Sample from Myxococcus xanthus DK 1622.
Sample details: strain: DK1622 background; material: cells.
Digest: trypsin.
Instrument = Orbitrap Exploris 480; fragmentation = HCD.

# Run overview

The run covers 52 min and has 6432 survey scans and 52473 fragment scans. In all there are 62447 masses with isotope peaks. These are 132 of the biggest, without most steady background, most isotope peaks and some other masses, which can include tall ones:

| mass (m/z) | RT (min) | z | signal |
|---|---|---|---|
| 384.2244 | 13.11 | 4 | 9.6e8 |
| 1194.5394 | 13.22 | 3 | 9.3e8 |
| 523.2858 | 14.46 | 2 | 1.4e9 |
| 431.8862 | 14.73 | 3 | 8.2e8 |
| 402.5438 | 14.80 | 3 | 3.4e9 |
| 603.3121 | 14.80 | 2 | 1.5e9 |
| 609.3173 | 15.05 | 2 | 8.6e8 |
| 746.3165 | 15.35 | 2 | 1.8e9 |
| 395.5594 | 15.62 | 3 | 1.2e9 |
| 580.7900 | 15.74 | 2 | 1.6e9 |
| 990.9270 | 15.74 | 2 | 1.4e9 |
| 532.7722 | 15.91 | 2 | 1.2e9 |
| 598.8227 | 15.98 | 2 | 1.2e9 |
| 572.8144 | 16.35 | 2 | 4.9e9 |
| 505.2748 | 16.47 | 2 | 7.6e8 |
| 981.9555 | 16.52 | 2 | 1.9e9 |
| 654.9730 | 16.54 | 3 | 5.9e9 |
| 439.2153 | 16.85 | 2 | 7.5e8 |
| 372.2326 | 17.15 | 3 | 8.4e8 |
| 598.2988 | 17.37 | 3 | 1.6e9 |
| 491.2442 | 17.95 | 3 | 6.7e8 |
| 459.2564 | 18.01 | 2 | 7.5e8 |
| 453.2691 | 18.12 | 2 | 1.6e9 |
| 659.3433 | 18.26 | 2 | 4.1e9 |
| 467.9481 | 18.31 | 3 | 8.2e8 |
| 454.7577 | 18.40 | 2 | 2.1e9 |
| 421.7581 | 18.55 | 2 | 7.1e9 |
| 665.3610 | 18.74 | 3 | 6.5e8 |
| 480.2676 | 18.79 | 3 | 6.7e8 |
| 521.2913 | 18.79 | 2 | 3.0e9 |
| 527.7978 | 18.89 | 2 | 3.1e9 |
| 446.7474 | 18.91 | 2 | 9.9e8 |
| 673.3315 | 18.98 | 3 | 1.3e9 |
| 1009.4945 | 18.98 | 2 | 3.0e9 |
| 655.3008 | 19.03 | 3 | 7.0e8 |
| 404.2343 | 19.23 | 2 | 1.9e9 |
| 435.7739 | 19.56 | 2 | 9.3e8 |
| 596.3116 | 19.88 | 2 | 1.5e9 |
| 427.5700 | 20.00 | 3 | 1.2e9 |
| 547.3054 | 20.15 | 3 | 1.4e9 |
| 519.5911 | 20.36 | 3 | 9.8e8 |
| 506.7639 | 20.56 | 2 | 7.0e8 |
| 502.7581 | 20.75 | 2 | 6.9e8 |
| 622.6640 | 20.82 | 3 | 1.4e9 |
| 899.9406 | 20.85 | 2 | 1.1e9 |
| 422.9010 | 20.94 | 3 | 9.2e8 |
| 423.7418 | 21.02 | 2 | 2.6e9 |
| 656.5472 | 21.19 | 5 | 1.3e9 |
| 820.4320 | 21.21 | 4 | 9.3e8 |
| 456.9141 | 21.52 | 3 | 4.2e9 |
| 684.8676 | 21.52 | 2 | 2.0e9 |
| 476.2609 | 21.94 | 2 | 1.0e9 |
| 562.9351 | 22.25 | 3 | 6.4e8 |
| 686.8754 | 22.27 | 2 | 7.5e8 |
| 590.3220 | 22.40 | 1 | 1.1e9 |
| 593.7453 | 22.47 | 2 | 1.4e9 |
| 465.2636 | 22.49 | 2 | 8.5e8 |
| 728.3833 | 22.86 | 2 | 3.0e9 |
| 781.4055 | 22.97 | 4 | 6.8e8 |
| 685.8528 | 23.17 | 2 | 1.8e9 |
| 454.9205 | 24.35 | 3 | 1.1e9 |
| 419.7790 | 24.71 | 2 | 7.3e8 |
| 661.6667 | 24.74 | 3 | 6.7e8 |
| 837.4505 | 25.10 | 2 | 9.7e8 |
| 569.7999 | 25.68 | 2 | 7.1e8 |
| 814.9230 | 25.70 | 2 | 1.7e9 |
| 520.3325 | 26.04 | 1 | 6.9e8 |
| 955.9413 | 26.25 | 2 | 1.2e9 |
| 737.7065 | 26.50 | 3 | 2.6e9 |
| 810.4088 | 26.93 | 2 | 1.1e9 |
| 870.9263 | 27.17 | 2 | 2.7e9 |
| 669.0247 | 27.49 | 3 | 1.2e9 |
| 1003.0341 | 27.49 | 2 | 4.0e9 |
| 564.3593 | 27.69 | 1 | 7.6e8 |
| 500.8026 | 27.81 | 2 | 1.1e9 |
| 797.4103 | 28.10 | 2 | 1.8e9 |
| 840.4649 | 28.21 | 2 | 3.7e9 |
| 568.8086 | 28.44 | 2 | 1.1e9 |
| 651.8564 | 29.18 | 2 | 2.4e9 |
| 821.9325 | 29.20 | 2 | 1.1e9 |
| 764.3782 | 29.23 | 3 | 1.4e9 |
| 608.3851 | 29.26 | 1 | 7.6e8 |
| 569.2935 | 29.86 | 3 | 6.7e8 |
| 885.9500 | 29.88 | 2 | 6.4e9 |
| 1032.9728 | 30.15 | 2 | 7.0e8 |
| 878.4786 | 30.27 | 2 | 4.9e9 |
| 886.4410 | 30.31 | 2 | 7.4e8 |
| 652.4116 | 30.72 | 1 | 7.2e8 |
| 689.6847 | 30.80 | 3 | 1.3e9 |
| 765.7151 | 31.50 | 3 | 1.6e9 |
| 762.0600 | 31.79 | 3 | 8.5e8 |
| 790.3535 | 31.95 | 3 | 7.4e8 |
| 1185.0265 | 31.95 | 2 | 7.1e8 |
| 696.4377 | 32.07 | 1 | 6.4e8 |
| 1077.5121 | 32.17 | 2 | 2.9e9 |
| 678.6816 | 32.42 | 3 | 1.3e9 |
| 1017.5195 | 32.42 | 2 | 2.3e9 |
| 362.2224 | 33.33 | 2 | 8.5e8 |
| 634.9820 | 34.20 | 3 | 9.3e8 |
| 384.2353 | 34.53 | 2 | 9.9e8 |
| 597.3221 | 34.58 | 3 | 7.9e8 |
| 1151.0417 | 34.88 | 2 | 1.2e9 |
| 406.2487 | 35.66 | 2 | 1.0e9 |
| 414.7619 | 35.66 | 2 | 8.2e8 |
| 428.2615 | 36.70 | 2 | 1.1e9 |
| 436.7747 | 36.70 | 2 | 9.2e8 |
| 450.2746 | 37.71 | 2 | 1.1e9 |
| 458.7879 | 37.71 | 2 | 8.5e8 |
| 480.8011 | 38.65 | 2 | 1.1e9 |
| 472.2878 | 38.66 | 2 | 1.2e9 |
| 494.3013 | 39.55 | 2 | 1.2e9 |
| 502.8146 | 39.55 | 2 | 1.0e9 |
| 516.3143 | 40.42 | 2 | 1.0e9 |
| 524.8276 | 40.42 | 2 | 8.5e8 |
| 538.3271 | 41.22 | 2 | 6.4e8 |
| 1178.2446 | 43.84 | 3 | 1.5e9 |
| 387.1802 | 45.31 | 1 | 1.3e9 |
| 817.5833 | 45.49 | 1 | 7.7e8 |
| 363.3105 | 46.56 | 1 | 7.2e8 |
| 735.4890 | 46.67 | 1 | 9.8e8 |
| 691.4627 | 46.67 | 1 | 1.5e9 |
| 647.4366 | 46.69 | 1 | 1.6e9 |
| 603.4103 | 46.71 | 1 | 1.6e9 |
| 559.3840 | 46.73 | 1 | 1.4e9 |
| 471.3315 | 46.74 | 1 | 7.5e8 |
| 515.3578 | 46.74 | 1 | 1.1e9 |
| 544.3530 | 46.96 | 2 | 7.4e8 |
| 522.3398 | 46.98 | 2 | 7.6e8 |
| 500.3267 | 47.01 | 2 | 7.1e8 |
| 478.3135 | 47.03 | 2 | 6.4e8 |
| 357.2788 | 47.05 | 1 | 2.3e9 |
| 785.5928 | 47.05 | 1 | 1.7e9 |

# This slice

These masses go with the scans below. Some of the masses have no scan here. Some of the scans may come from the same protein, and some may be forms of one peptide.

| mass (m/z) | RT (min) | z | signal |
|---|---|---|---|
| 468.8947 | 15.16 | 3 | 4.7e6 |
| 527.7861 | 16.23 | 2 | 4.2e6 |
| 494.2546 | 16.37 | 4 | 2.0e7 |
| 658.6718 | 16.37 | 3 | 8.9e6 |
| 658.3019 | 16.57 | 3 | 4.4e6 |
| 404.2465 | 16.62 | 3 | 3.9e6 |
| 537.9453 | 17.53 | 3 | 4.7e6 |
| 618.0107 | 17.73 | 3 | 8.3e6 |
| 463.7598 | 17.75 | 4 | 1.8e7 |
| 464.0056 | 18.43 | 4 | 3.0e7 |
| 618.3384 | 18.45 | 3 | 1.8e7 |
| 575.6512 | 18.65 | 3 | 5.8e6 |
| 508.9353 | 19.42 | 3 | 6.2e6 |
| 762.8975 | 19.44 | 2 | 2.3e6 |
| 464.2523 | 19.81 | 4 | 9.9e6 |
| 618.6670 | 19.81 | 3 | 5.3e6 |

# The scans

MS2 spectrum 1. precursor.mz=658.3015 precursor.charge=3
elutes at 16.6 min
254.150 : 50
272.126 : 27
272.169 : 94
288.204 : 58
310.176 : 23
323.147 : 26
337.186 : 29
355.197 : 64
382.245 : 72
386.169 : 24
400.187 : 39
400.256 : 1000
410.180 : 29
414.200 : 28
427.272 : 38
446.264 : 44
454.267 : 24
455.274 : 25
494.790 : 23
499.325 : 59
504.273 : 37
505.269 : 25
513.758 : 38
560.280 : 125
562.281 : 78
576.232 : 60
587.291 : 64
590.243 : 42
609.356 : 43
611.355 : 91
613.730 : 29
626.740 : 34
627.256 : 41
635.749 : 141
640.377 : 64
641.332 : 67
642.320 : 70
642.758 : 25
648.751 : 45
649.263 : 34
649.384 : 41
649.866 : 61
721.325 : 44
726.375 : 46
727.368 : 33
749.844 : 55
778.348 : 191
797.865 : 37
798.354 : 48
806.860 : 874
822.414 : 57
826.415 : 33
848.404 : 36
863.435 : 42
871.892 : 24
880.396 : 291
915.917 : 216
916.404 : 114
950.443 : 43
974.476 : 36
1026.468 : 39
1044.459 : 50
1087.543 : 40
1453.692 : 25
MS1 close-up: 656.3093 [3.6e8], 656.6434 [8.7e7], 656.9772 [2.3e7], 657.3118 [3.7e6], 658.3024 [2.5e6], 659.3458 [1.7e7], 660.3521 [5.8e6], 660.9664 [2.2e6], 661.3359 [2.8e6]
Ranking:
#1 AAAFGGGTTFRGDEC[+57.0215]SAAAR (confidence 0.90)
Source protein: PilZ domain-containing protein (MXAN_0961, Q1DDQ1)
Peak identities:
254.150 : 50 (?)
272.126 : 27 (?)
272.169 : 94 (?)
288.204 : 58 (?)
310.176 : 23 (?)
323.147 : 26 (?)
337.186 : 29 (?)
355.197 : 64 (?)
382.245 : 72 (?)
386.169 : 24 (?)
400.187 : 39 (?)
400.256 : 1000 (?)
410.180 : 29 (?)
414.200 : 28 (?)
427.272 : 38 (?)
446.264 : 44 (?)
454.267 : 24 (?)
455.274 : 25 (?)
494.790 : 23 (?)
499.325 : 59 (?)
504.273 : 37 (?)
505.269 : 25 (?)
513.758 : 38 (?)
560.280 : 125 (?)
562.281 : 78 (?)
576.232 : 60 (?)
587.291 : 64 (?)
590.243 : 42 (?)
609.356 : 43 (?)
611.355 : 91 (?)
613.730 : 29 (?)
626.740 : 34 (?)
627.256 : 41 (?)
635.749 : 141 (?)
640.377 : 64 (?)
641.332 : 67 (?)
642.320 : 70 (?)
642.758 : 25 (?)
648.751 : 45 (?)
649.263 : 34 (?)
649.384 : 41 (?)
649.866 : 61 (?)
721.325 : 44 (y13^2)
726.375 : 46 (?)
727.368 : 33 (?)
749.844 : 55 (y14^2)
778.348 : 191 (y15^2)
797.865 : 37 (y16-H2O^2)
798.354 : 48 (y16-NH3^2)
806.860 : 874 (y16^2)
822.414 : 57 (?)
826.415 : 33 (?)
848.404 : 36 (?)
863.435 : 42 (?)
871.892 : 24 (y17-NH3^2)
880.396 : 291 (y17^2)
915.917 : 216 (y18^2)
916.404 : 114 (?)
950.443 : 43 (?)
974.476 : 36 (?)
1026.468 : 39 (?)
1044.459 : 50 (?)
1087.543 : 40 (?)
1453.692 : 25 (?)

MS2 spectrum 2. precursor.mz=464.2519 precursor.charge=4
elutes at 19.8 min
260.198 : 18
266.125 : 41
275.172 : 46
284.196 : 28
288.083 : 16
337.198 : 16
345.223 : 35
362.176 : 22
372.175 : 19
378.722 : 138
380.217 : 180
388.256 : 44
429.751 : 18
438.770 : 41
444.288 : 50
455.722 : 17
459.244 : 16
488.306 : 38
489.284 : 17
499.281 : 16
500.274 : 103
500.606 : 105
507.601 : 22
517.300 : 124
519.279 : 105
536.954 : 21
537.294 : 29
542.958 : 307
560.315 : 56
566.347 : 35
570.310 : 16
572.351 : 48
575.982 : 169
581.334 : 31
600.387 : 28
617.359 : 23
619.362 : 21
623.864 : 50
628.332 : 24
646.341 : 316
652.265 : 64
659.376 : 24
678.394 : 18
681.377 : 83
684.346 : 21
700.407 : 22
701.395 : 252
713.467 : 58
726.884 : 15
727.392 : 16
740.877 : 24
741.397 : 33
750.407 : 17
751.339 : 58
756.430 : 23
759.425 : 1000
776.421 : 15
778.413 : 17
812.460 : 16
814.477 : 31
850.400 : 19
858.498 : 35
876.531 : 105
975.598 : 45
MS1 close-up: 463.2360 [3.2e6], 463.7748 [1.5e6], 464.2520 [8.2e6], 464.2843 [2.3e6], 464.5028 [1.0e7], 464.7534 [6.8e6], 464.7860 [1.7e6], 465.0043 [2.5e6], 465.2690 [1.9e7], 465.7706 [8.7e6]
Ranking:
#1 GAVAGHN[+0.9840]DGVVYIRPSIK (confidence 0.98)
Source protein: Large ribosomal subunit protein uL3 (rplC, Q1D706) (or a close relative)
Peak identities:
260.198 : 18 (y2)
266.125 : 41 (int AGH)
275.172 : 46 (?)
284.196 : 28 (?)
288.083 : 16 (int N[+0.9840]DG)
337.198 : 16 (?)
345.223 : 35 (?)
362.176 : 22 (?)
372.175 : 19 (?)
378.722 : 138 (?)
380.217 : 180 (?)
388.256 : 44 (?)
429.751 : 18 (?)
438.770 : 41 (y7^2)
444.288 : 50 (y4)
455.722 : 17 (?)
459.244 : 16 (?)
488.306 : 38 (y8^2)
489.284 : 17 (?)
499.281 : 16 (?)
500.274 : 103 (y13^3)
500.606 : 105 (y13^3 13C)
507.601 : 22 (?)
517.300 : 124 (?)
519.279 : 105 (y14^3)
536.954 : 21 (?)
537.294 : 29 (?)
542.958 : 307 (y15^3)
560.315 : 56 (?)
566.347 : 35 (y10^2)
570.310 : 16 (?)
572.351 : 48 (?)
575.982 : 169 (y16^3)
581.334 : 31 (?)
600.387 : 28 (y5)
617.359 : 23 (?)
619.362 : 21 (?)
623.864 : 50 (y11^2)
628.332 : 24 (?)
646.341 : 316 (?)
652.265 : 64 (?)
659.376 : 24 (?)
678.394 : 18 (?)
681.377 : 83 (y12^2)
684.346 : 21 (?)
700.407 : 22 (?)
701.395 : 252 (?)
713.467 : 58 (y6)
726.884 : 15 (?)
727.392 : 16 (?)
740.877 : 24 (?)
741.397 : 33 (y13-NH3^2)
750.407 : 17 (?)
751.339 : 58 (?)
756.430 : 23 (?)
759.425 : 1000 (?)
776.421 : 15 (?)
778.413 : 17 (y14^2)
812.460 : 16 (?)
814.477 : 31 (?)
850.400 : 19 (?)
858.498 : 35 (?)
876.531 : 105 (y7)
975.598 : 45 (y8)

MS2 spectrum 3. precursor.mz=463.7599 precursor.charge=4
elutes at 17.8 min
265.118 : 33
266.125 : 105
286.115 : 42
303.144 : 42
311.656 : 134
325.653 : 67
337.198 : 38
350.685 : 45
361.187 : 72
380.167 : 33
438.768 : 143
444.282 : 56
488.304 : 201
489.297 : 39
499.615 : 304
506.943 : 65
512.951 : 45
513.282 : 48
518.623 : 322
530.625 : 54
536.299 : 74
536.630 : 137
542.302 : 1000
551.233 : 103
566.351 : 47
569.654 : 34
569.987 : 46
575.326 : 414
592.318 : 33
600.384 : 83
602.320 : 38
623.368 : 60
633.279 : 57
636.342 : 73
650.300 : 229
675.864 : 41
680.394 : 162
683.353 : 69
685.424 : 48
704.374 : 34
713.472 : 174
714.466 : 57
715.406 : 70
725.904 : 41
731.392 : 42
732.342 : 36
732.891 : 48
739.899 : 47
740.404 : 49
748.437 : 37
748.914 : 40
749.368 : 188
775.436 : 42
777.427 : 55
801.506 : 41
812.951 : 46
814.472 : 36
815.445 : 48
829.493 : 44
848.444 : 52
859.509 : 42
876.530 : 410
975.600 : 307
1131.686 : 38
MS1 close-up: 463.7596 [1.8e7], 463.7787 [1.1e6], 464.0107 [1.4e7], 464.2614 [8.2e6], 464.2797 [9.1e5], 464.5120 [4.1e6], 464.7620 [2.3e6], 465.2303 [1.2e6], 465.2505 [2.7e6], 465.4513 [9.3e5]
Ranking:
#1 GAVAGHNNGVVYIRPSIK (confidence 0.99)
Source protein: Large ribosomal subunit protein uL3 (rplC, Q1D706)
Peak identities:
265.118 : 33 (?)
266.125 : 105 (int AGH)
286.115 : 42 (int NNG)
303.144 : 42 (?)
311.656 : 134 (?)
325.653 : 67 (?)
337.198 : 38 (?)
350.685 : 45 (?)
361.187 : 72 (?)
380.167 : 33 (int AGHN)
438.768 : 143 (y7^2)
444.282 : 56 (y4)
488.304 : 201 (y8^2)
489.297 : 39 (?)
499.615 : 304 (y13^3)
506.943 : 65 (?)
512.951 : 45 (?)
513.282 : 48 (?)
518.623 : 322 (y14^3)
530.625 : 54 (?)
536.299 : 74 (?)
536.630 : 137 (?)
542.302 : 1000 (y15^3)
551.233 : 103 (?)
566.351 : 47 (y10^2)
569.654 : 34 (?)
569.987 : 46 (?)
575.326 : 414 (y16^3)
592.318 : 33 (?)
600.384 : 83 (y5)
602.320 : 38 (?)
623.368 : 60 (y11^2)
633.279 : 57 (?)
636.342 : 73 (?)
650.300 : 229 (?)
675.864 : 41 (?)
680.394 : 162 (y12^2)
683.353 : 69 (?)
685.424 : 48 (?)
704.374 : 34 (?)
713.472 : 174 (y6)
714.466 : 57 (?)
715.406 : 70 (?)
725.904 : 41 (?)
731.392 : 42 (?)
732.342 : 36 (?)
732.891 : 48 (?)
739.899 : 47 (?)
740.404 : 49 (y13-NH3^2)
748.437 : 37 (?)
748.914 : 40 (y13^2)
749.368 : 188 (?)
775.436 : 42 (?)
777.427 : 55 (y14^2)
801.506 : 41 (?)
812.951 : 46 (y15^2)
814.472 : 36 (?)
815.445 : 48 (?)
829.493 : 44 (?)
848.444 : 52 (?)
859.509 : 42 (y7-NH3)
876.530 : 410 (y7)
975.600 : 307 (y8)
1131.686 : 38 (y10)

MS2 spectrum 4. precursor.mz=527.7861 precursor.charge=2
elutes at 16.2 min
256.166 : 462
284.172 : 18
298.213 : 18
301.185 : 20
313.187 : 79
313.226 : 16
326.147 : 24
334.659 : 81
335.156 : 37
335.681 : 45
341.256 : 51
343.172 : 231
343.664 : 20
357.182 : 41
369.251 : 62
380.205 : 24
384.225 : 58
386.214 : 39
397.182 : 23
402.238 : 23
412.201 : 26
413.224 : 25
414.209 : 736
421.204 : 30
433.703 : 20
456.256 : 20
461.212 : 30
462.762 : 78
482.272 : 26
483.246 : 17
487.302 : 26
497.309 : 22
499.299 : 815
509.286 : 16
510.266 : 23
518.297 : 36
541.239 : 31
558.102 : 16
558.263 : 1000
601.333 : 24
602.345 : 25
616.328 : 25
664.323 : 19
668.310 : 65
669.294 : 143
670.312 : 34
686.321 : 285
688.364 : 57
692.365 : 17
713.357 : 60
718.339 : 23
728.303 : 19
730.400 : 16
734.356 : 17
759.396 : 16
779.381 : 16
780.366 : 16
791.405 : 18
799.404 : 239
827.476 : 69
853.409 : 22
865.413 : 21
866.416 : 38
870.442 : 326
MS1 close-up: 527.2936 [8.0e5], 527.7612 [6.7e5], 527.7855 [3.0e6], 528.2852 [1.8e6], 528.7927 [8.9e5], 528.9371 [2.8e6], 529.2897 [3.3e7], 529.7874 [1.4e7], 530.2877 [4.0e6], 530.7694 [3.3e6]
Ranking:
#1 ALALQPNDGR (confidence 0.99)
Source protein: TPR domain protein (MXAN_1948, Q1DAY7)
Peak identities:
256.166 : 462 (b3)
284.172 : 18 (?)
298.213 : 18 (int LAL)
301.185 : 20 (?)
313.187 : 79 (int ALQ)
313.226 : 16 (?)
326.147 : 24 (?)
334.659 : 81 (y6-H2O^2)
335.156 : 37 (?)
335.681 : 45 (?)
341.256 : 51 (a4)
343.172 : 231 (?)
343.664 : 20 (y6^2)
357.182 : 41 (?)
369.251 : 62 (b4)
380.205 : 24 (?)
384.225 : 58 (?)
386.214 : 39 (?)
397.182 : 23 (?)
402.238 : 23 (?)
412.201 : 26 (?)
413.224 : 25 (?)
414.209 : 736 (?)
421.204 : 30 (?)
433.703 : 20 (?)
456.256 : 20 (?)
461.212 : 30 (y4)
462.762 : 78 (?)
482.272 : 26 (?)
483.246 : 17 (?)
487.302 : 26 (?)
497.309 : 22 (b5)
499.299 : 815 (?)
509.286 : 16 (?)
510.266 : 23 (?)
518.297 : 36 (?)
541.239 : 31 (y5-NH3)
558.102 : 16 (?)
558.263 : 1000 (y5)
601.333 : 24 (?)
602.345 : 25 (?)
616.328 : 25 (?)
664.323 : 19 (?)
668.310 : 65 (y6-H2O)
669.294 : 143 (y6-NH3)
670.312 : 34 (?)
686.321 : 285 (y6)
688.364 : 57 (?)
692.365 : 17 (?)
713.357 : 60 (?)
718.339 : 23 (?)
728.303 : 19 (?)
730.400 : 16 (?)
734.356 : 17 (?)
759.396 : 16 (?)
779.381 : 16 (?)
780.366 : 16 (?)
791.405 : 18 (?)
799.404 : 239 (y7)
827.476 : 69 (?)
853.409 : 22 (y8-NH3)
865.413 : 21 (?)
866.416 : 38 (?)
870.442 : 326 (y8)

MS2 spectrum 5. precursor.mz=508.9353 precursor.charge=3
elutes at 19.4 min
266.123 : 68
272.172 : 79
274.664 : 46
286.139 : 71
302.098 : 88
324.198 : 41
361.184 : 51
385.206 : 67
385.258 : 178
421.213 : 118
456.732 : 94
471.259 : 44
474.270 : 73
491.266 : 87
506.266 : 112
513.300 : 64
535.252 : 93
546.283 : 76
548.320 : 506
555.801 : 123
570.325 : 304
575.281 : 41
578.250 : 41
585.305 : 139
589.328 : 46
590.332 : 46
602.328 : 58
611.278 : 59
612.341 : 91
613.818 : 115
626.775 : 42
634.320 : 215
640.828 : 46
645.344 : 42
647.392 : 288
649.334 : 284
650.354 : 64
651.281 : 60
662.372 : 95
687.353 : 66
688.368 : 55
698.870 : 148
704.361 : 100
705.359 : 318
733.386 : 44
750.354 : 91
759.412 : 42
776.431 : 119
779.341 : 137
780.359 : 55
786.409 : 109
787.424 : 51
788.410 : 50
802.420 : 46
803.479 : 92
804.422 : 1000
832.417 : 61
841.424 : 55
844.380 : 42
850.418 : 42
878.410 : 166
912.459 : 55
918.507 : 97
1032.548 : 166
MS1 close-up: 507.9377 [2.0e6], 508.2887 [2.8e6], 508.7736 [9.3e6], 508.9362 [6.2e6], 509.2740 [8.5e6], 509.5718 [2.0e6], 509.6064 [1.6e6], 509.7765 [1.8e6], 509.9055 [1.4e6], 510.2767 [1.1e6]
Ranking:
#1 GAVAGHNDGVVYIRP (confidence 0.99)
Source protein: Large ribosomal subunit protein uL3 (rplC, Q1D706) (or a close relative)
Peak identities:
266.123 : 68 (int AGH)
272.172 : 79 (y2)
274.664 : 46 (y4^2)
286.139 : 71 (?)
302.098 : 88 (?)
324.198 : 41 (y5^2)
361.184 : 51 (?)
385.206 : 67 (?)
385.258 : 178 (y3)
421.213 : 118 (?)
456.732 : 94 (?)
471.259 : 44 (?)
474.270 : 73 (?)
491.266 : 87 (?)
506.266 : 112 (?)
513.300 : 64 (?)
535.252 : 93 (?)
546.283 : 76 (?)
548.320 : 506 (y4)
555.801 : 123 (?)
570.325 : 304 (?)
575.281 : 41 (?)
578.250 : 41 (?)
585.305 : 139 (y10^2)
589.328 : 46 (?)
590.332 : 46 (?)
602.328 : 58 (?)
611.278 : 59 (?)
612.341 : 91 (?)
613.818 : 115 (y11^2)
626.775 : 42 (?)
634.320 : 215 (?)
640.828 : 46 (y12-NH3^2)
645.344 : 42 (?)
647.392 : 288 (y5)
649.334 : 284 (y12^2)
650.354 : 64 (?)
651.281 : 60 (?)
662.372 : 95 (?)
687.353 : 66 (?)
688.368 : 55 (?)
698.870 : 148 (y13^2)
704.361 : 100 (?)
705.359 : 318 (b14^2)
733.386 : 44 (?)
750.354 : 91 (?)
759.412 : 42 (?)
776.431 : 119 (?)
779.341 : 137 (b9)
780.359 : 55 (?)
786.409 : 109 (?)
787.424 : 51 (?)
788.410 : 50 (?)
802.420 : 46 (?)
803.479 : 92 (y7)
804.422 : 1000 (?)
832.417 : 61 (?)
841.424 : 55 (?)
844.380 : 42 (?)
850.418 : 42 (a10)
878.410 : 166 (b10)
912.459 : 55 (?)
918.507 : 97 (y8)
1032.548 : 166 (y9)

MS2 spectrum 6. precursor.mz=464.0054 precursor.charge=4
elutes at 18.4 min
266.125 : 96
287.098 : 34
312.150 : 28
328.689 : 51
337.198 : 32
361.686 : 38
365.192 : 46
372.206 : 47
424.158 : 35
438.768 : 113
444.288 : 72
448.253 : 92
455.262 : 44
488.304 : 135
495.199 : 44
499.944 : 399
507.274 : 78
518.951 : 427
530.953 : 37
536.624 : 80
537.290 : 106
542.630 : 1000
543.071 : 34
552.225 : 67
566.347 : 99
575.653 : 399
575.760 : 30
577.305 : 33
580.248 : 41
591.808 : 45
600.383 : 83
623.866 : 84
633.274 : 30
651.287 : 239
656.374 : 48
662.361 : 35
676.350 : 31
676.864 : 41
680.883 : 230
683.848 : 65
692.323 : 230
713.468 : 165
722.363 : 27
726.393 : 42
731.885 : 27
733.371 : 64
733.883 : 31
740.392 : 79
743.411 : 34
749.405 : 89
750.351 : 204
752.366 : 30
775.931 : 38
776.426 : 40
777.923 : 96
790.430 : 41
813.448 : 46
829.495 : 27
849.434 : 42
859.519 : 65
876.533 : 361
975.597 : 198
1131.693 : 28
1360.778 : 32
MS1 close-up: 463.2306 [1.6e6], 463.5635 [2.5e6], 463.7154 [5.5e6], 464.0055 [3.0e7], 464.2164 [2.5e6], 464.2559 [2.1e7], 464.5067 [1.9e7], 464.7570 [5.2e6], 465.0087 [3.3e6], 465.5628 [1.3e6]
Compared with scan 2, this peptide measures about 0.99 Da lighter. The peaks in common include scan 2's y5, y6, y7, y7^2, y8, y8^2, y10^2 and y11^2. Shifted by that mass, divided by the ion's charge: that scan's y12^2 to 680.88, y13^3 to 499.94, y14^2 to 777.92, y14^3 to 518.95, y15^3 to 542.63.
Ranking:
#1 GAVAGHNDGVVYIRPSIK (confidence 0.99)
Source protein: Large ribosomal subunit protein uL3 (rplC, Q1D706) (or a close relative)
Peak identities:
266.125 : 96 (int AGH)
287.098 : 34 (int NDG)
312.150 : 28 (?)
328.689 : 51 (?)
337.198 : 32 (?)
361.686 : 38 (?)
365.192 : 46 (int VAGH)
372.206 : 47 (?)
424.158 : 35 (int GHND)
438.768 : 113 (y7^2)
444.288 : 72 (y4)
448.253 : 92 (?)
455.262 : 44 (?)
488.304 : 135 (y8^2)
495.199 : 44 (?)
499.944 : 399 (y13^3)
507.274 : 78 (?)
518.951 : 427 (y14^3)
530.953 : 37 (?)
536.624 : 80 (?)
537.290 : 106 (?)
542.630 : 1000 (y15^3)
543.071 : 34 (?)
552.225 : 67 (?)
566.347 : 99 (y10^2)
575.653 : 399 (y16^3)
575.760 : 30 (?)
577.305 : 33 (?)
580.248 : 41 (?)
591.808 : 45 (?)
600.383 : 83 (y5)
623.866 : 84 (y11^2)
633.274 : 30 (?)
651.287 : 239 (?)
656.374 : 48 (?)
662.361 : 35 (?)
676.350 : 31 (?)
676.864 : 41 (?)
680.883 : 230 (y12^2)
683.848 : 65 (?)
692.323 : 230 (?)
713.468 : 165 (y6)
722.363 : 27 (?)
726.393 : 42 (?)
731.885 : 27 (?)
733.371 : 64 (?)
733.883 : 31 (?)
740.392 : 79 (?)
743.411 : 34 (?)
749.405 : 89 (y13^2)
750.351 : 204 (?)
752.366 : 30 (?)
775.931 : 38 (?)
776.426 : 40 (?)
777.923 : 96 (y14^2)
790.430 : 41 (?)
813.448 : 46 (y15^2)
829.495 : 27 (?)
849.434 : 42 (?)
859.519 : 65 (?)
876.533 : 361 (y7)
975.597 : 198 (y8)
1131.693 : 28 (y10)
1360.778 : 32 (?)

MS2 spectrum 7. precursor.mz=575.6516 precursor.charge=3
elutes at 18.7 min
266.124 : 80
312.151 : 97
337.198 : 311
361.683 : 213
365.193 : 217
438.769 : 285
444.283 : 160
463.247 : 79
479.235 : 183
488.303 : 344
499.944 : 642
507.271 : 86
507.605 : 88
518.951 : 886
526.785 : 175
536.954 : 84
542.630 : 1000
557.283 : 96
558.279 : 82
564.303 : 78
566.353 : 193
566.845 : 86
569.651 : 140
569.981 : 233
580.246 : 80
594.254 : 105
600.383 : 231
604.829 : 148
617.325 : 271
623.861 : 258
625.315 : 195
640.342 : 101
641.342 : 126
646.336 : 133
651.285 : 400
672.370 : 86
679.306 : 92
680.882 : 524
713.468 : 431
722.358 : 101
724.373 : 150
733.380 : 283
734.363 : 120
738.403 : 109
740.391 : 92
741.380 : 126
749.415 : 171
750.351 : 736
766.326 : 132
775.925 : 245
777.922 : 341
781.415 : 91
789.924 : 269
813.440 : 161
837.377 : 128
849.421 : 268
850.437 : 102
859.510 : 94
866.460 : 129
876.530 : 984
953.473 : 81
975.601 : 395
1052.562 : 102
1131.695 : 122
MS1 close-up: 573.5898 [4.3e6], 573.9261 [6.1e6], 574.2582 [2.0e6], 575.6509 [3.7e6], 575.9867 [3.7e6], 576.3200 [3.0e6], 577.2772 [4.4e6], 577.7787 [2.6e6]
Relative to scan 6, this peptide measures about 128.06 Da lighter. The peaks in common include scan 6's y11^2, y12^2, y13^2, y13^3, y14^2, y14^3, y15^2 and y15^3.
Ranking:
#1 VAGHNDGVVYIRPSIK (confidence 0.99)
Source protein: Large ribosomal subunit protein uL3 (rplC, Q1D706) (or a close relative)
Peak identities:
266.124 : 80 (int AGH)
312.151 : 97 (?)
337.198 : 311 (a4)
361.683 : 213 (?)
365.193 : 217 (b4)
438.769 : 285 (y7^2)
444.283 : 160 (y4)
463.247 : 79 (?)
479.235 : 183 (b5)
488.303 : 344 (y8^2)
499.944 : 642 (y13^3)
507.271 : 86 (?)
507.605 : 88 (?)
518.951 : 886 (y14^3)
526.785 : 175 (?)
536.954 : 84 (?)
542.630 : 1000 (y15^3)
557.283 : 96 (?)
558.279 : 82 (?)
564.303 : 78 (?)
566.353 : 193 (y10^2)
566.845 : 86 (?)
569.651 : 140 (prec-H2O^3)
569.981 : 233 (prec-NH3^3)
580.246 : 80 (?)
594.254 : 105 (?)
600.383 : 231 (y5)
604.829 : 148 (?)
617.325 : 271 (?)
623.861 : 258 (y11^2)
625.315 : 195 (?)
640.342 : 101 (?)
641.342 : 126 (b12^2)
646.336 : 133 (?)
651.285 : 400 (b7)
672.370 : 86 (y12-NH3^2)
679.306 : 92 (?)
680.882 : 524 (y12^2)
713.468 : 431 (y6)
722.358 : 101 (a8)
724.373 : 150 (b14-H2O^2)
733.380 : 283 (b14^2)
734.363 : 120 (?)
738.403 : 109 (?)
740.391 : 92 (?)
741.380 : 126 (?)
749.415 : 171 (y13^2)
750.351 : 736 (b8)
766.326 : 132 (?)
775.925 : 245 (?)
777.922 : 341 (y14^2)
781.415 : 91 (b15-NH3^2)
789.924 : 269 (b15^2)
813.440 : 161 (y15^2)
837.377 : 128 (?)
849.421 : 268 (b9)
850.437 : 102 (?)
859.510 : 94 (y7-NH3)
866.460 : 129 (?)
876.530 : 984 (y7)
953.473 : 81 (?)
975.601 : 395 (y8)
1052.562 : 102 (?)
1131.695 : 122 (y10)

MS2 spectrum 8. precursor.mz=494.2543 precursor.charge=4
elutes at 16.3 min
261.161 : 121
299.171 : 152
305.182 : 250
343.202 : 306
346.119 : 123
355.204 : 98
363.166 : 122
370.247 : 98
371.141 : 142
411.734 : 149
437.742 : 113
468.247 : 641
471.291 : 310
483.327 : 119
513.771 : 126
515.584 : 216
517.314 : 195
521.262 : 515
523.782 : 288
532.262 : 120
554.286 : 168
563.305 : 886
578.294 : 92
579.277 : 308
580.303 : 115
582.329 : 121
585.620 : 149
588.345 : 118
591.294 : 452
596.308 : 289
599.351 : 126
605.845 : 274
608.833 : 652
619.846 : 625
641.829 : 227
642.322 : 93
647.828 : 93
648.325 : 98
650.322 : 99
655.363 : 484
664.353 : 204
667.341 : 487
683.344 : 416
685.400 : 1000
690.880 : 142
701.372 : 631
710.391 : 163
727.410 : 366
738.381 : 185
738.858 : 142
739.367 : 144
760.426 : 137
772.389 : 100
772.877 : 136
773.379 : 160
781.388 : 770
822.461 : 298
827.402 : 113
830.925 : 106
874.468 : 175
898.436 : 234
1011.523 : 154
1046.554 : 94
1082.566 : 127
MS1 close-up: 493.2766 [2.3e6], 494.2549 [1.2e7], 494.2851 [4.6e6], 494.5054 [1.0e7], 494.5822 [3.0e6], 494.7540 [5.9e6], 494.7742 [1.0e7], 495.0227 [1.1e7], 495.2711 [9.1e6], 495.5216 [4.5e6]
Ranking:
#1 AIEVC[+57.0215]GQGISHHPASVVGR (confidence 0.99)
Source protein: TPR domain protein (MXAN_1948, Q1DAY7)
Peak identities:
261.161 : 121 (?)
299.171 : 152 (int QGI)
305.182 : 250 (?)
343.202 : 306 (y7^2)
346.119 : 123 (int C[+57.0215]GQ)
355.204 : 98 (?)
363.166 : 122 (?)
370.247 : 98 (?)
371.141 : 142 (?)
411.734 : 149 (y8^2)
437.742 : 113 (?)
468.247 : 641 (?)
471.291 : 310 (?)
483.327 : 119 (?)
513.771 : 126 (?)
515.584 : 216 (b15^3)
517.314 : 195 (y5)
521.262 : 515 (y15^3)
523.782 : 288 (y10^2)
532.262 : 120 (?)
554.286 : 168 (y16^3)
563.305 : 886 (?)
578.294 : 92 (?)
579.277 : 308 (?)
580.303 : 115 (?)
582.329 : 121 (?)
585.620 : 149 (?)
588.345 : 118 (y6)
591.294 : 452 (?)
596.308 : 289 (?)
599.351 : 126 (?)
605.845 : 274 (?)
608.833 : 652 (y12^2)
619.846 : 625 (?)
641.829 : 227 (?)
642.322 : 93 (?)
647.828 : 93 (?)
648.325 : 98 (?)
650.322 : 99 (?)
655.363 : 484 (?)
664.353 : 204 (y13-NH3^2)
667.341 : 487 (?)
683.344 : 416 (?)
685.400 : 1000 (y7)
690.880 : 142 (?)
701.372 : 631 (y14^2)
710.391 : 163 (?)
727.410 : 366 (?)
738.381 : 185 (?)
738.858 : 142 (?)
739.367 : 144 (?)
760.426 : 137 (?)
772.389 : 100 (y15-H2O^2)
772.877 : 136 (b15^2)
773.379 : 160 (b15^2 13C)
781.388 : 770 (y15^2)
822.461 : 298 (y8)
827.402 : 113 (?)
830.925 : 106 (y16^2)
874.468 : 175 (?)
898.436 : 234 (?)
1011.523 : 154 (?)
1046.554 : 94 (y10)
1082.566 : 127 (?)
Apparently also in the isolation window: VKAAIQAGRDDLAAQYASK [z=4] - y3 305.18, b4 370.25, y4 468.25, b5 483.33, y5 596.31, y6 667.34, y7 738.38

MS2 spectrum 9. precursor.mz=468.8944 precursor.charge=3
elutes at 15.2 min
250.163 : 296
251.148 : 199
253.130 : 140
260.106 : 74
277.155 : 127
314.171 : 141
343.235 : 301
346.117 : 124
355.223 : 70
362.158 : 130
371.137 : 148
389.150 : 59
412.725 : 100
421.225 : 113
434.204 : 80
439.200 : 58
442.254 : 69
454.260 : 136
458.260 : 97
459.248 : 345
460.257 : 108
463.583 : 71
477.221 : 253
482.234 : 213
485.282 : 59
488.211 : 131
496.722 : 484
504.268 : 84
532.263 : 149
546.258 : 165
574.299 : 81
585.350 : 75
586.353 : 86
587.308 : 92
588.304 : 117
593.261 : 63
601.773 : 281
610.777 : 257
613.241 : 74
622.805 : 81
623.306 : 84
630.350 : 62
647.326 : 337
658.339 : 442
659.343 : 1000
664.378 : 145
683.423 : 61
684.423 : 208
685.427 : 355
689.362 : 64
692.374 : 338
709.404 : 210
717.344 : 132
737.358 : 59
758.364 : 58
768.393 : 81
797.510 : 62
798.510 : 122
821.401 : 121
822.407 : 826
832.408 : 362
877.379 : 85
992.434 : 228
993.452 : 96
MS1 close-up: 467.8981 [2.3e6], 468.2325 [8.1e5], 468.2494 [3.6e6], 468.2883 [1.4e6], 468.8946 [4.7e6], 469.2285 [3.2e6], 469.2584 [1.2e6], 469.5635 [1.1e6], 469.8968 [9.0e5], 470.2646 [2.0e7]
Against scan 8, the neutral mass is about 569.33 Da lighter. Shifted by that mass, divided by the ion's charge: that scan's y8 to 253.13 (y2 here), y10 to 477.22 (y4 here), y15^2 to 496.72 (y9^2 here), y16^2 to 546.26 (y10^2 here).
Ranking:
#1 AIEVC[+57.0215]GQGISHHP (confidence 0.99)
Source protein: TPR domain protein (MXAN_1948, Q1DAY7)
Peak identities:
250.163 : 296 (?)
251.148 : 199 (?)
253.130 : 140 (y2)
260.106 : 74 (?)
277.155 : 127 (?)
314.171 : 141 (b3)
343.235 : 301 (?)
346.117 : 124 (int C[+57.0215]GQ)
355.223 : 70 (?)
362.158 : 130 (int SHH)
371.137 : 148 (int EVC[+57.0215]-H2O)
389.150 : 59 (int EVC[+57.0215])
412.725 : 100 (?)
421.225 : 113 (?)
434.204 : 80 (?)
439.200 : 58 (?)
442.254 : 69 (?)
454.260 : 136 (?)
458.260 : 97 (?)
459.248 : 345 (?)
460.257 : 108 (?)
463.583 : 71 (?)
477.221 : 253 (y4)
482.234 : 213 (?)
485.282 : 59 (?)
488.211 : 131 (y9-NH3^2)
496.722 : 484 (y9^2)
504.268 : 84 (?)
532.263 : 149 (?)
546.258 : 165 (y10^2)
574.299 : 81 (?)
585.350 : 75 (?)
586.353 : 86 (?)
587.308 : 92 (?)
588.304 : 117 (?)
593.261 : 63 (?)
601.773 : 281 (y11-H2O^2)
610.777 : 257 (y11^2)
613.241 : 74 (?)
622.805 : 81 (?)
623.306 : 84 (?)
630.350 : 62 (?)
647.326 : 337 (y6)
658.339 : 442 (?)
659.343 : 1000 (?)
664.378 : 145 (?)
683.423 : 61 (?)
684.423 : 208 (?)
685.427 : 355 (?)
689.362 : 64 (?)
692.374 : 338 (?)
709.404 : 210 (?)
717.344 : 132 (?)
737.358 : 59 (?)
758.364 : 58 (?)
768.393 : 81 (?)
797.510 : 62 (?)
798.510 : 122 (?)
821.401 : 121 (?)
822.407 : 826 (?)
832.408 : 362 (y8)
877.379 : 85 (?)
992.434 : 228 (y9)
993.452 : 96 (?)

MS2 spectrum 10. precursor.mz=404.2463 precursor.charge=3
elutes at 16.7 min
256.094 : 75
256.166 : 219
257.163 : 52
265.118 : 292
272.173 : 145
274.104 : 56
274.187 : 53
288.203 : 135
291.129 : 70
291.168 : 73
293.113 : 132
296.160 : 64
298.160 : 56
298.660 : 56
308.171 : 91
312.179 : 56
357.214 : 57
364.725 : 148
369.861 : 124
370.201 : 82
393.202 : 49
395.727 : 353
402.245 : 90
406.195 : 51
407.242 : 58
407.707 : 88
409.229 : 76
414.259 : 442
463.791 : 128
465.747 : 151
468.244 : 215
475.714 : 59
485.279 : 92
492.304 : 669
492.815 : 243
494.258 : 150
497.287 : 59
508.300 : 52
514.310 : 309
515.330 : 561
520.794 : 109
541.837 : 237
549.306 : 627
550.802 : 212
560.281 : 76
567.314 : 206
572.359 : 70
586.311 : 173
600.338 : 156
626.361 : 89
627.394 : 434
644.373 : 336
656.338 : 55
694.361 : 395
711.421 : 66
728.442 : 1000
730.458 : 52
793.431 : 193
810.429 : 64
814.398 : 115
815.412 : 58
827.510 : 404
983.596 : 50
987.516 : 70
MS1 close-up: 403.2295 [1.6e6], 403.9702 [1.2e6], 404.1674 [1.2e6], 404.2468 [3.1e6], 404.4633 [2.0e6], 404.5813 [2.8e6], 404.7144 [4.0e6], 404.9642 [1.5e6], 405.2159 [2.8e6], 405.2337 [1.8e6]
Ranking:
#1 GAVGVVTLNRPK (confidence 0.99)
Source protein: 3-hydroxyisobutyryl-CoA hydrolase (MXAN_2698, Q1D8V8)
Peak identities:
256.094 : 75 (?)
256.166 : 219 (int VGV)
257.163 : 52 (?)
265.118 : 292 (?)
272.173 : 145 (?)
274.104 : 56 (?)
274.187 : 53 (?)
288.203 : 135 (?)
291.129 : 70 (?)
291.168 : 73 (?)
293.113 : 132 (?)
296.160 : 64 (?)
298.160 : 56 (?)
298.660 : 56 (?)
308.171 : 91 (?)
312.179 : 56 (?)
357.214 : 57 (int GVVT)
364.725 : 148 (y6^2)
369.861 : 124 (?)
370.201 : 82 (?)
393.202 : 49 (?)
395.727 : 353 (?)
402.245 : 90 (?)
406.195 : 51 (?)
407.242 : 58 (?)
407.707 : 88 (?)
409.229 : 76 (?)
414.259 : 442 (y7^2)
463.791 : 128 (y8^2)
465.747 : 151 (?)
468.244 : 215 (?)
475.714 : 59 (?)
485.279 : 92 (?)
492.304 : 669 (y9^2)
492.815 : 243 (?)
494.258 : 150 (?)
497.287 : 59 (y4-NH3)
508.300 : 52 (?)
514.310 : 309 (y4)
515.330 : 561 (?)
520.794 : 109 (?)
541.837 : 237 (y10^2)
549.306 : 627 (?)
550.802 : 212 (?)
560.281 : 76 (?)
567.314 : 206 (?)
572.359 : 70 (?)
586.311 : 173 (?)
600.338 : 156 (?)
626.361 : 89 (?)
627.394 : 434 (y5)
644.373 : 336 (?)
656.338 : 55 (?)
694.361 : 395 (?)
711.421 : 66 (y6-NH3)
728.442 : 1000 (y6)
730.458 : 52 (?)
793.431 : 193 (?)
810.429 : 64 (?)
814.398 : 115 (?)
815.412 : 58 (?)
827.510 : 404 (y7)
983.596 : 50 (y9)
987.516 : 70 (?)
Apparently also in the isolation window: AADGTVLGHVGEVHPR [z=4] - y2 272.17, y3 409.23, y4 508.30, y6 694.36, y7 793.43, y9 987.52

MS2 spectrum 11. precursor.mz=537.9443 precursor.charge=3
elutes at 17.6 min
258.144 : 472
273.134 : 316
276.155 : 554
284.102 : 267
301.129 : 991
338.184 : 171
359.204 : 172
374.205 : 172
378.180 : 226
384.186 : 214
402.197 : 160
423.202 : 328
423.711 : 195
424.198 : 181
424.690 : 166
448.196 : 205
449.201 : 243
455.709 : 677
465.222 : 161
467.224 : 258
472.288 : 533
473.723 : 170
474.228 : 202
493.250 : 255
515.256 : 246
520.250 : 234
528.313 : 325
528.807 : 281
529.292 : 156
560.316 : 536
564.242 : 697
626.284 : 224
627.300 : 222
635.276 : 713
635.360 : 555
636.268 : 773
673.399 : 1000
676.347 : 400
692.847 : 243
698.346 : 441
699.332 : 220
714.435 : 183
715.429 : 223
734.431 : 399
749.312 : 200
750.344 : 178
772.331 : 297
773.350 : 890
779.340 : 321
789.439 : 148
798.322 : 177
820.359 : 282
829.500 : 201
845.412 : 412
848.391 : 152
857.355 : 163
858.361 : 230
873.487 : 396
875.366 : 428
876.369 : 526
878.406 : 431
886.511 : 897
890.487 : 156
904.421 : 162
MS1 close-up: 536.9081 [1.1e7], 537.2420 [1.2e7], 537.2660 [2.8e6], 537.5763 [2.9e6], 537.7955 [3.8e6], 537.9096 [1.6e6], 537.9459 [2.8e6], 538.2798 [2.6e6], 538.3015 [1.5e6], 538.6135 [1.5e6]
Compared with scan 5, the neutral mass is about 87.03 Da heavier. Shared peaks include that scan's b9 and b10. Shifted by that mass, divided by the ion's charge: scan 5's y2 to 359.20 (y3 here), y3 to 472.29 (y4 here), y4 to 635.36 (y5 here), y5 to 734.43 (y6 here), y12^2 to 692.85 (y13^2 here).
Ranking:
#1 GAVAGHNDGVVYIRPS (confidence 0.90)
Source protein: Large ribosomal subunit protein uL3 (rplC, Q1D706) (or a close relative)
Peak identities:
258.144 : 472 (?)
273.134 : 316 (?)
276.155 : 554 (?)
284.102 : 267 (?)
301.129 : 991 (?)
338.184 : 171 (b5-H2O)
359.204 : 172 (y3)
374.205 : 172 (?)
378.180 : 226 (?)
384.186 : 214 (?)
402.197 : 160 (?)
423.202 : 328 (?)
423.711 : 195 (?)
424.198 : 181 (?)
424.690 : 166 (?)
448.196 : 205 (?)
449.201 : 243 (?)
455.709 : 677 (?)
465.222 : 161 (?)
467.224 : 258 (?)
472.288 : 533 (y4)
473.723 : 170 (?)
474.228 : 202 (?)
493.250 : 255 (b6)
515.256 : 246 (?)
520.250 : 234 (?)
528.313 : 325 (?)
528.807 : 281 (?)
529.292 : 156 (?)
560.316 : 536 (?)
564.242 : 697 (?)
626.284 : 224 (?)
627.300 : 222 (?)
635.276 : 713 (?)
635.360 : 555 (y5)
636.268 : 773 (?)
673.399 : 1000 (?)
676.347 : 400 (?)
692.847 : 243 (y13^2)
698.346 : 441 (?)
699.332 : 220 (?)
714.435 : 183 (?)
715.429 : 223 (?)
734.431 : 399 (y6)
749.312 : 200 (?)
750.344 : 178 (?)
772.331 : 297 (?)
773.350 : 890 (?)
779.340 : 321 (b9)
789.439 : 148 (?)
798.322 : 177 (?)
820.359 : 282 (?)
829.500 : 201 (?)
845.412 : 412 (?)
848.391 : 152 (?)
857.355 : 163 (?)
858.361 : 230 (?)
873.487 : 396 (y8-NH3)
875.366 : 428 (?)
876.369 : 526 (?)
878.406 : 431 (b10)
886.511 : 897 (?)
890.487 : 156 (?)
904.421 : 162 (?)

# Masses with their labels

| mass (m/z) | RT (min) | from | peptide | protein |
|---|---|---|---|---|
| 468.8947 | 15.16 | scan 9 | AIEVC[+57.0215]GQGISHHP | TPR domain protein (Q1DAY7) |
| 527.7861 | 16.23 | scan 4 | ALALQPNDGR | TPR domain protein (Q1DAY7) |
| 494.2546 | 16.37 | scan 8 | AIEVC[+57.0215]GQGISHHPASVVGR | TPR domain protein (Q1DAY7) |
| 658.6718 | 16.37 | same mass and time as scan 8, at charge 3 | AIEVC[+57.0215]GQGISHHPASVVGR | TPR domain protein (Q1DAY7) |
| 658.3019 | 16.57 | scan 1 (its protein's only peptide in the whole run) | AAAFGGGTTFRGDEC[+57.0215]SAAAR | PilZ domain-containing protein (Q1DDQ1) (rests on one peptide) |
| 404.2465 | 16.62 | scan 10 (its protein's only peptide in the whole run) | GAVGVVTLNRPK | 3-hydroxyisobutyryl-CoA hydrolase (Q1D8V8) (rests on one peptide) |
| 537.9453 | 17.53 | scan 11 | GAVAGHNDGVVYIRPS | rplC (or a close relative) |
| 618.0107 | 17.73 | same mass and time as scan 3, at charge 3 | GAVAGHNNGVVYIRPSIK | rplC |
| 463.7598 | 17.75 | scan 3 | GAVAGHNNGVVYIRPSIK | rplC |
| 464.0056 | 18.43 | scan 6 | GAVAGHNDGVVYIRPSIK | rplC (or a close relative) |
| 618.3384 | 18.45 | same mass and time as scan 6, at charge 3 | GAVAGHNDGVVYIRPSIK | rplC (or a close relative) |
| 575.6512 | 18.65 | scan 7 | VAGHNDGVVYIRPSIK | rplC (or a close relative) |
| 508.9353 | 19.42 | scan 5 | GAVAGHNDGVVYIRP | rplC (or a close relative) |
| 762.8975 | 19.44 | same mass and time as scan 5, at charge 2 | GAVAGHNDGVVYIRP | rplC (or a close relative) |
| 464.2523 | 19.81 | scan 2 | GAVAGHN[+0.9840]DGVVYIRPSIK | rplC (or a close relative) |
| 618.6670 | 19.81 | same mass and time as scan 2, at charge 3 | GAVAGHN[+0.9840]DGVVYIRPSIK | rplC (or a close relative) |

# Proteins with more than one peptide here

- Scans 2, 3, 5, 6, 7 and 11: 5 peptides of Large ribosomal subunit protein uL3 (rplC, Q1D706). These scans cover residues 194-211 of its 224 residues. 4 of the peptides could also come from a close relative.
- Scans 4, 8 and 9: 3 peptides of TPR domain protein (MXAN_1948, Q1DAY7). These scans cover residues 224-242 and 299-308 of its 1426 residues.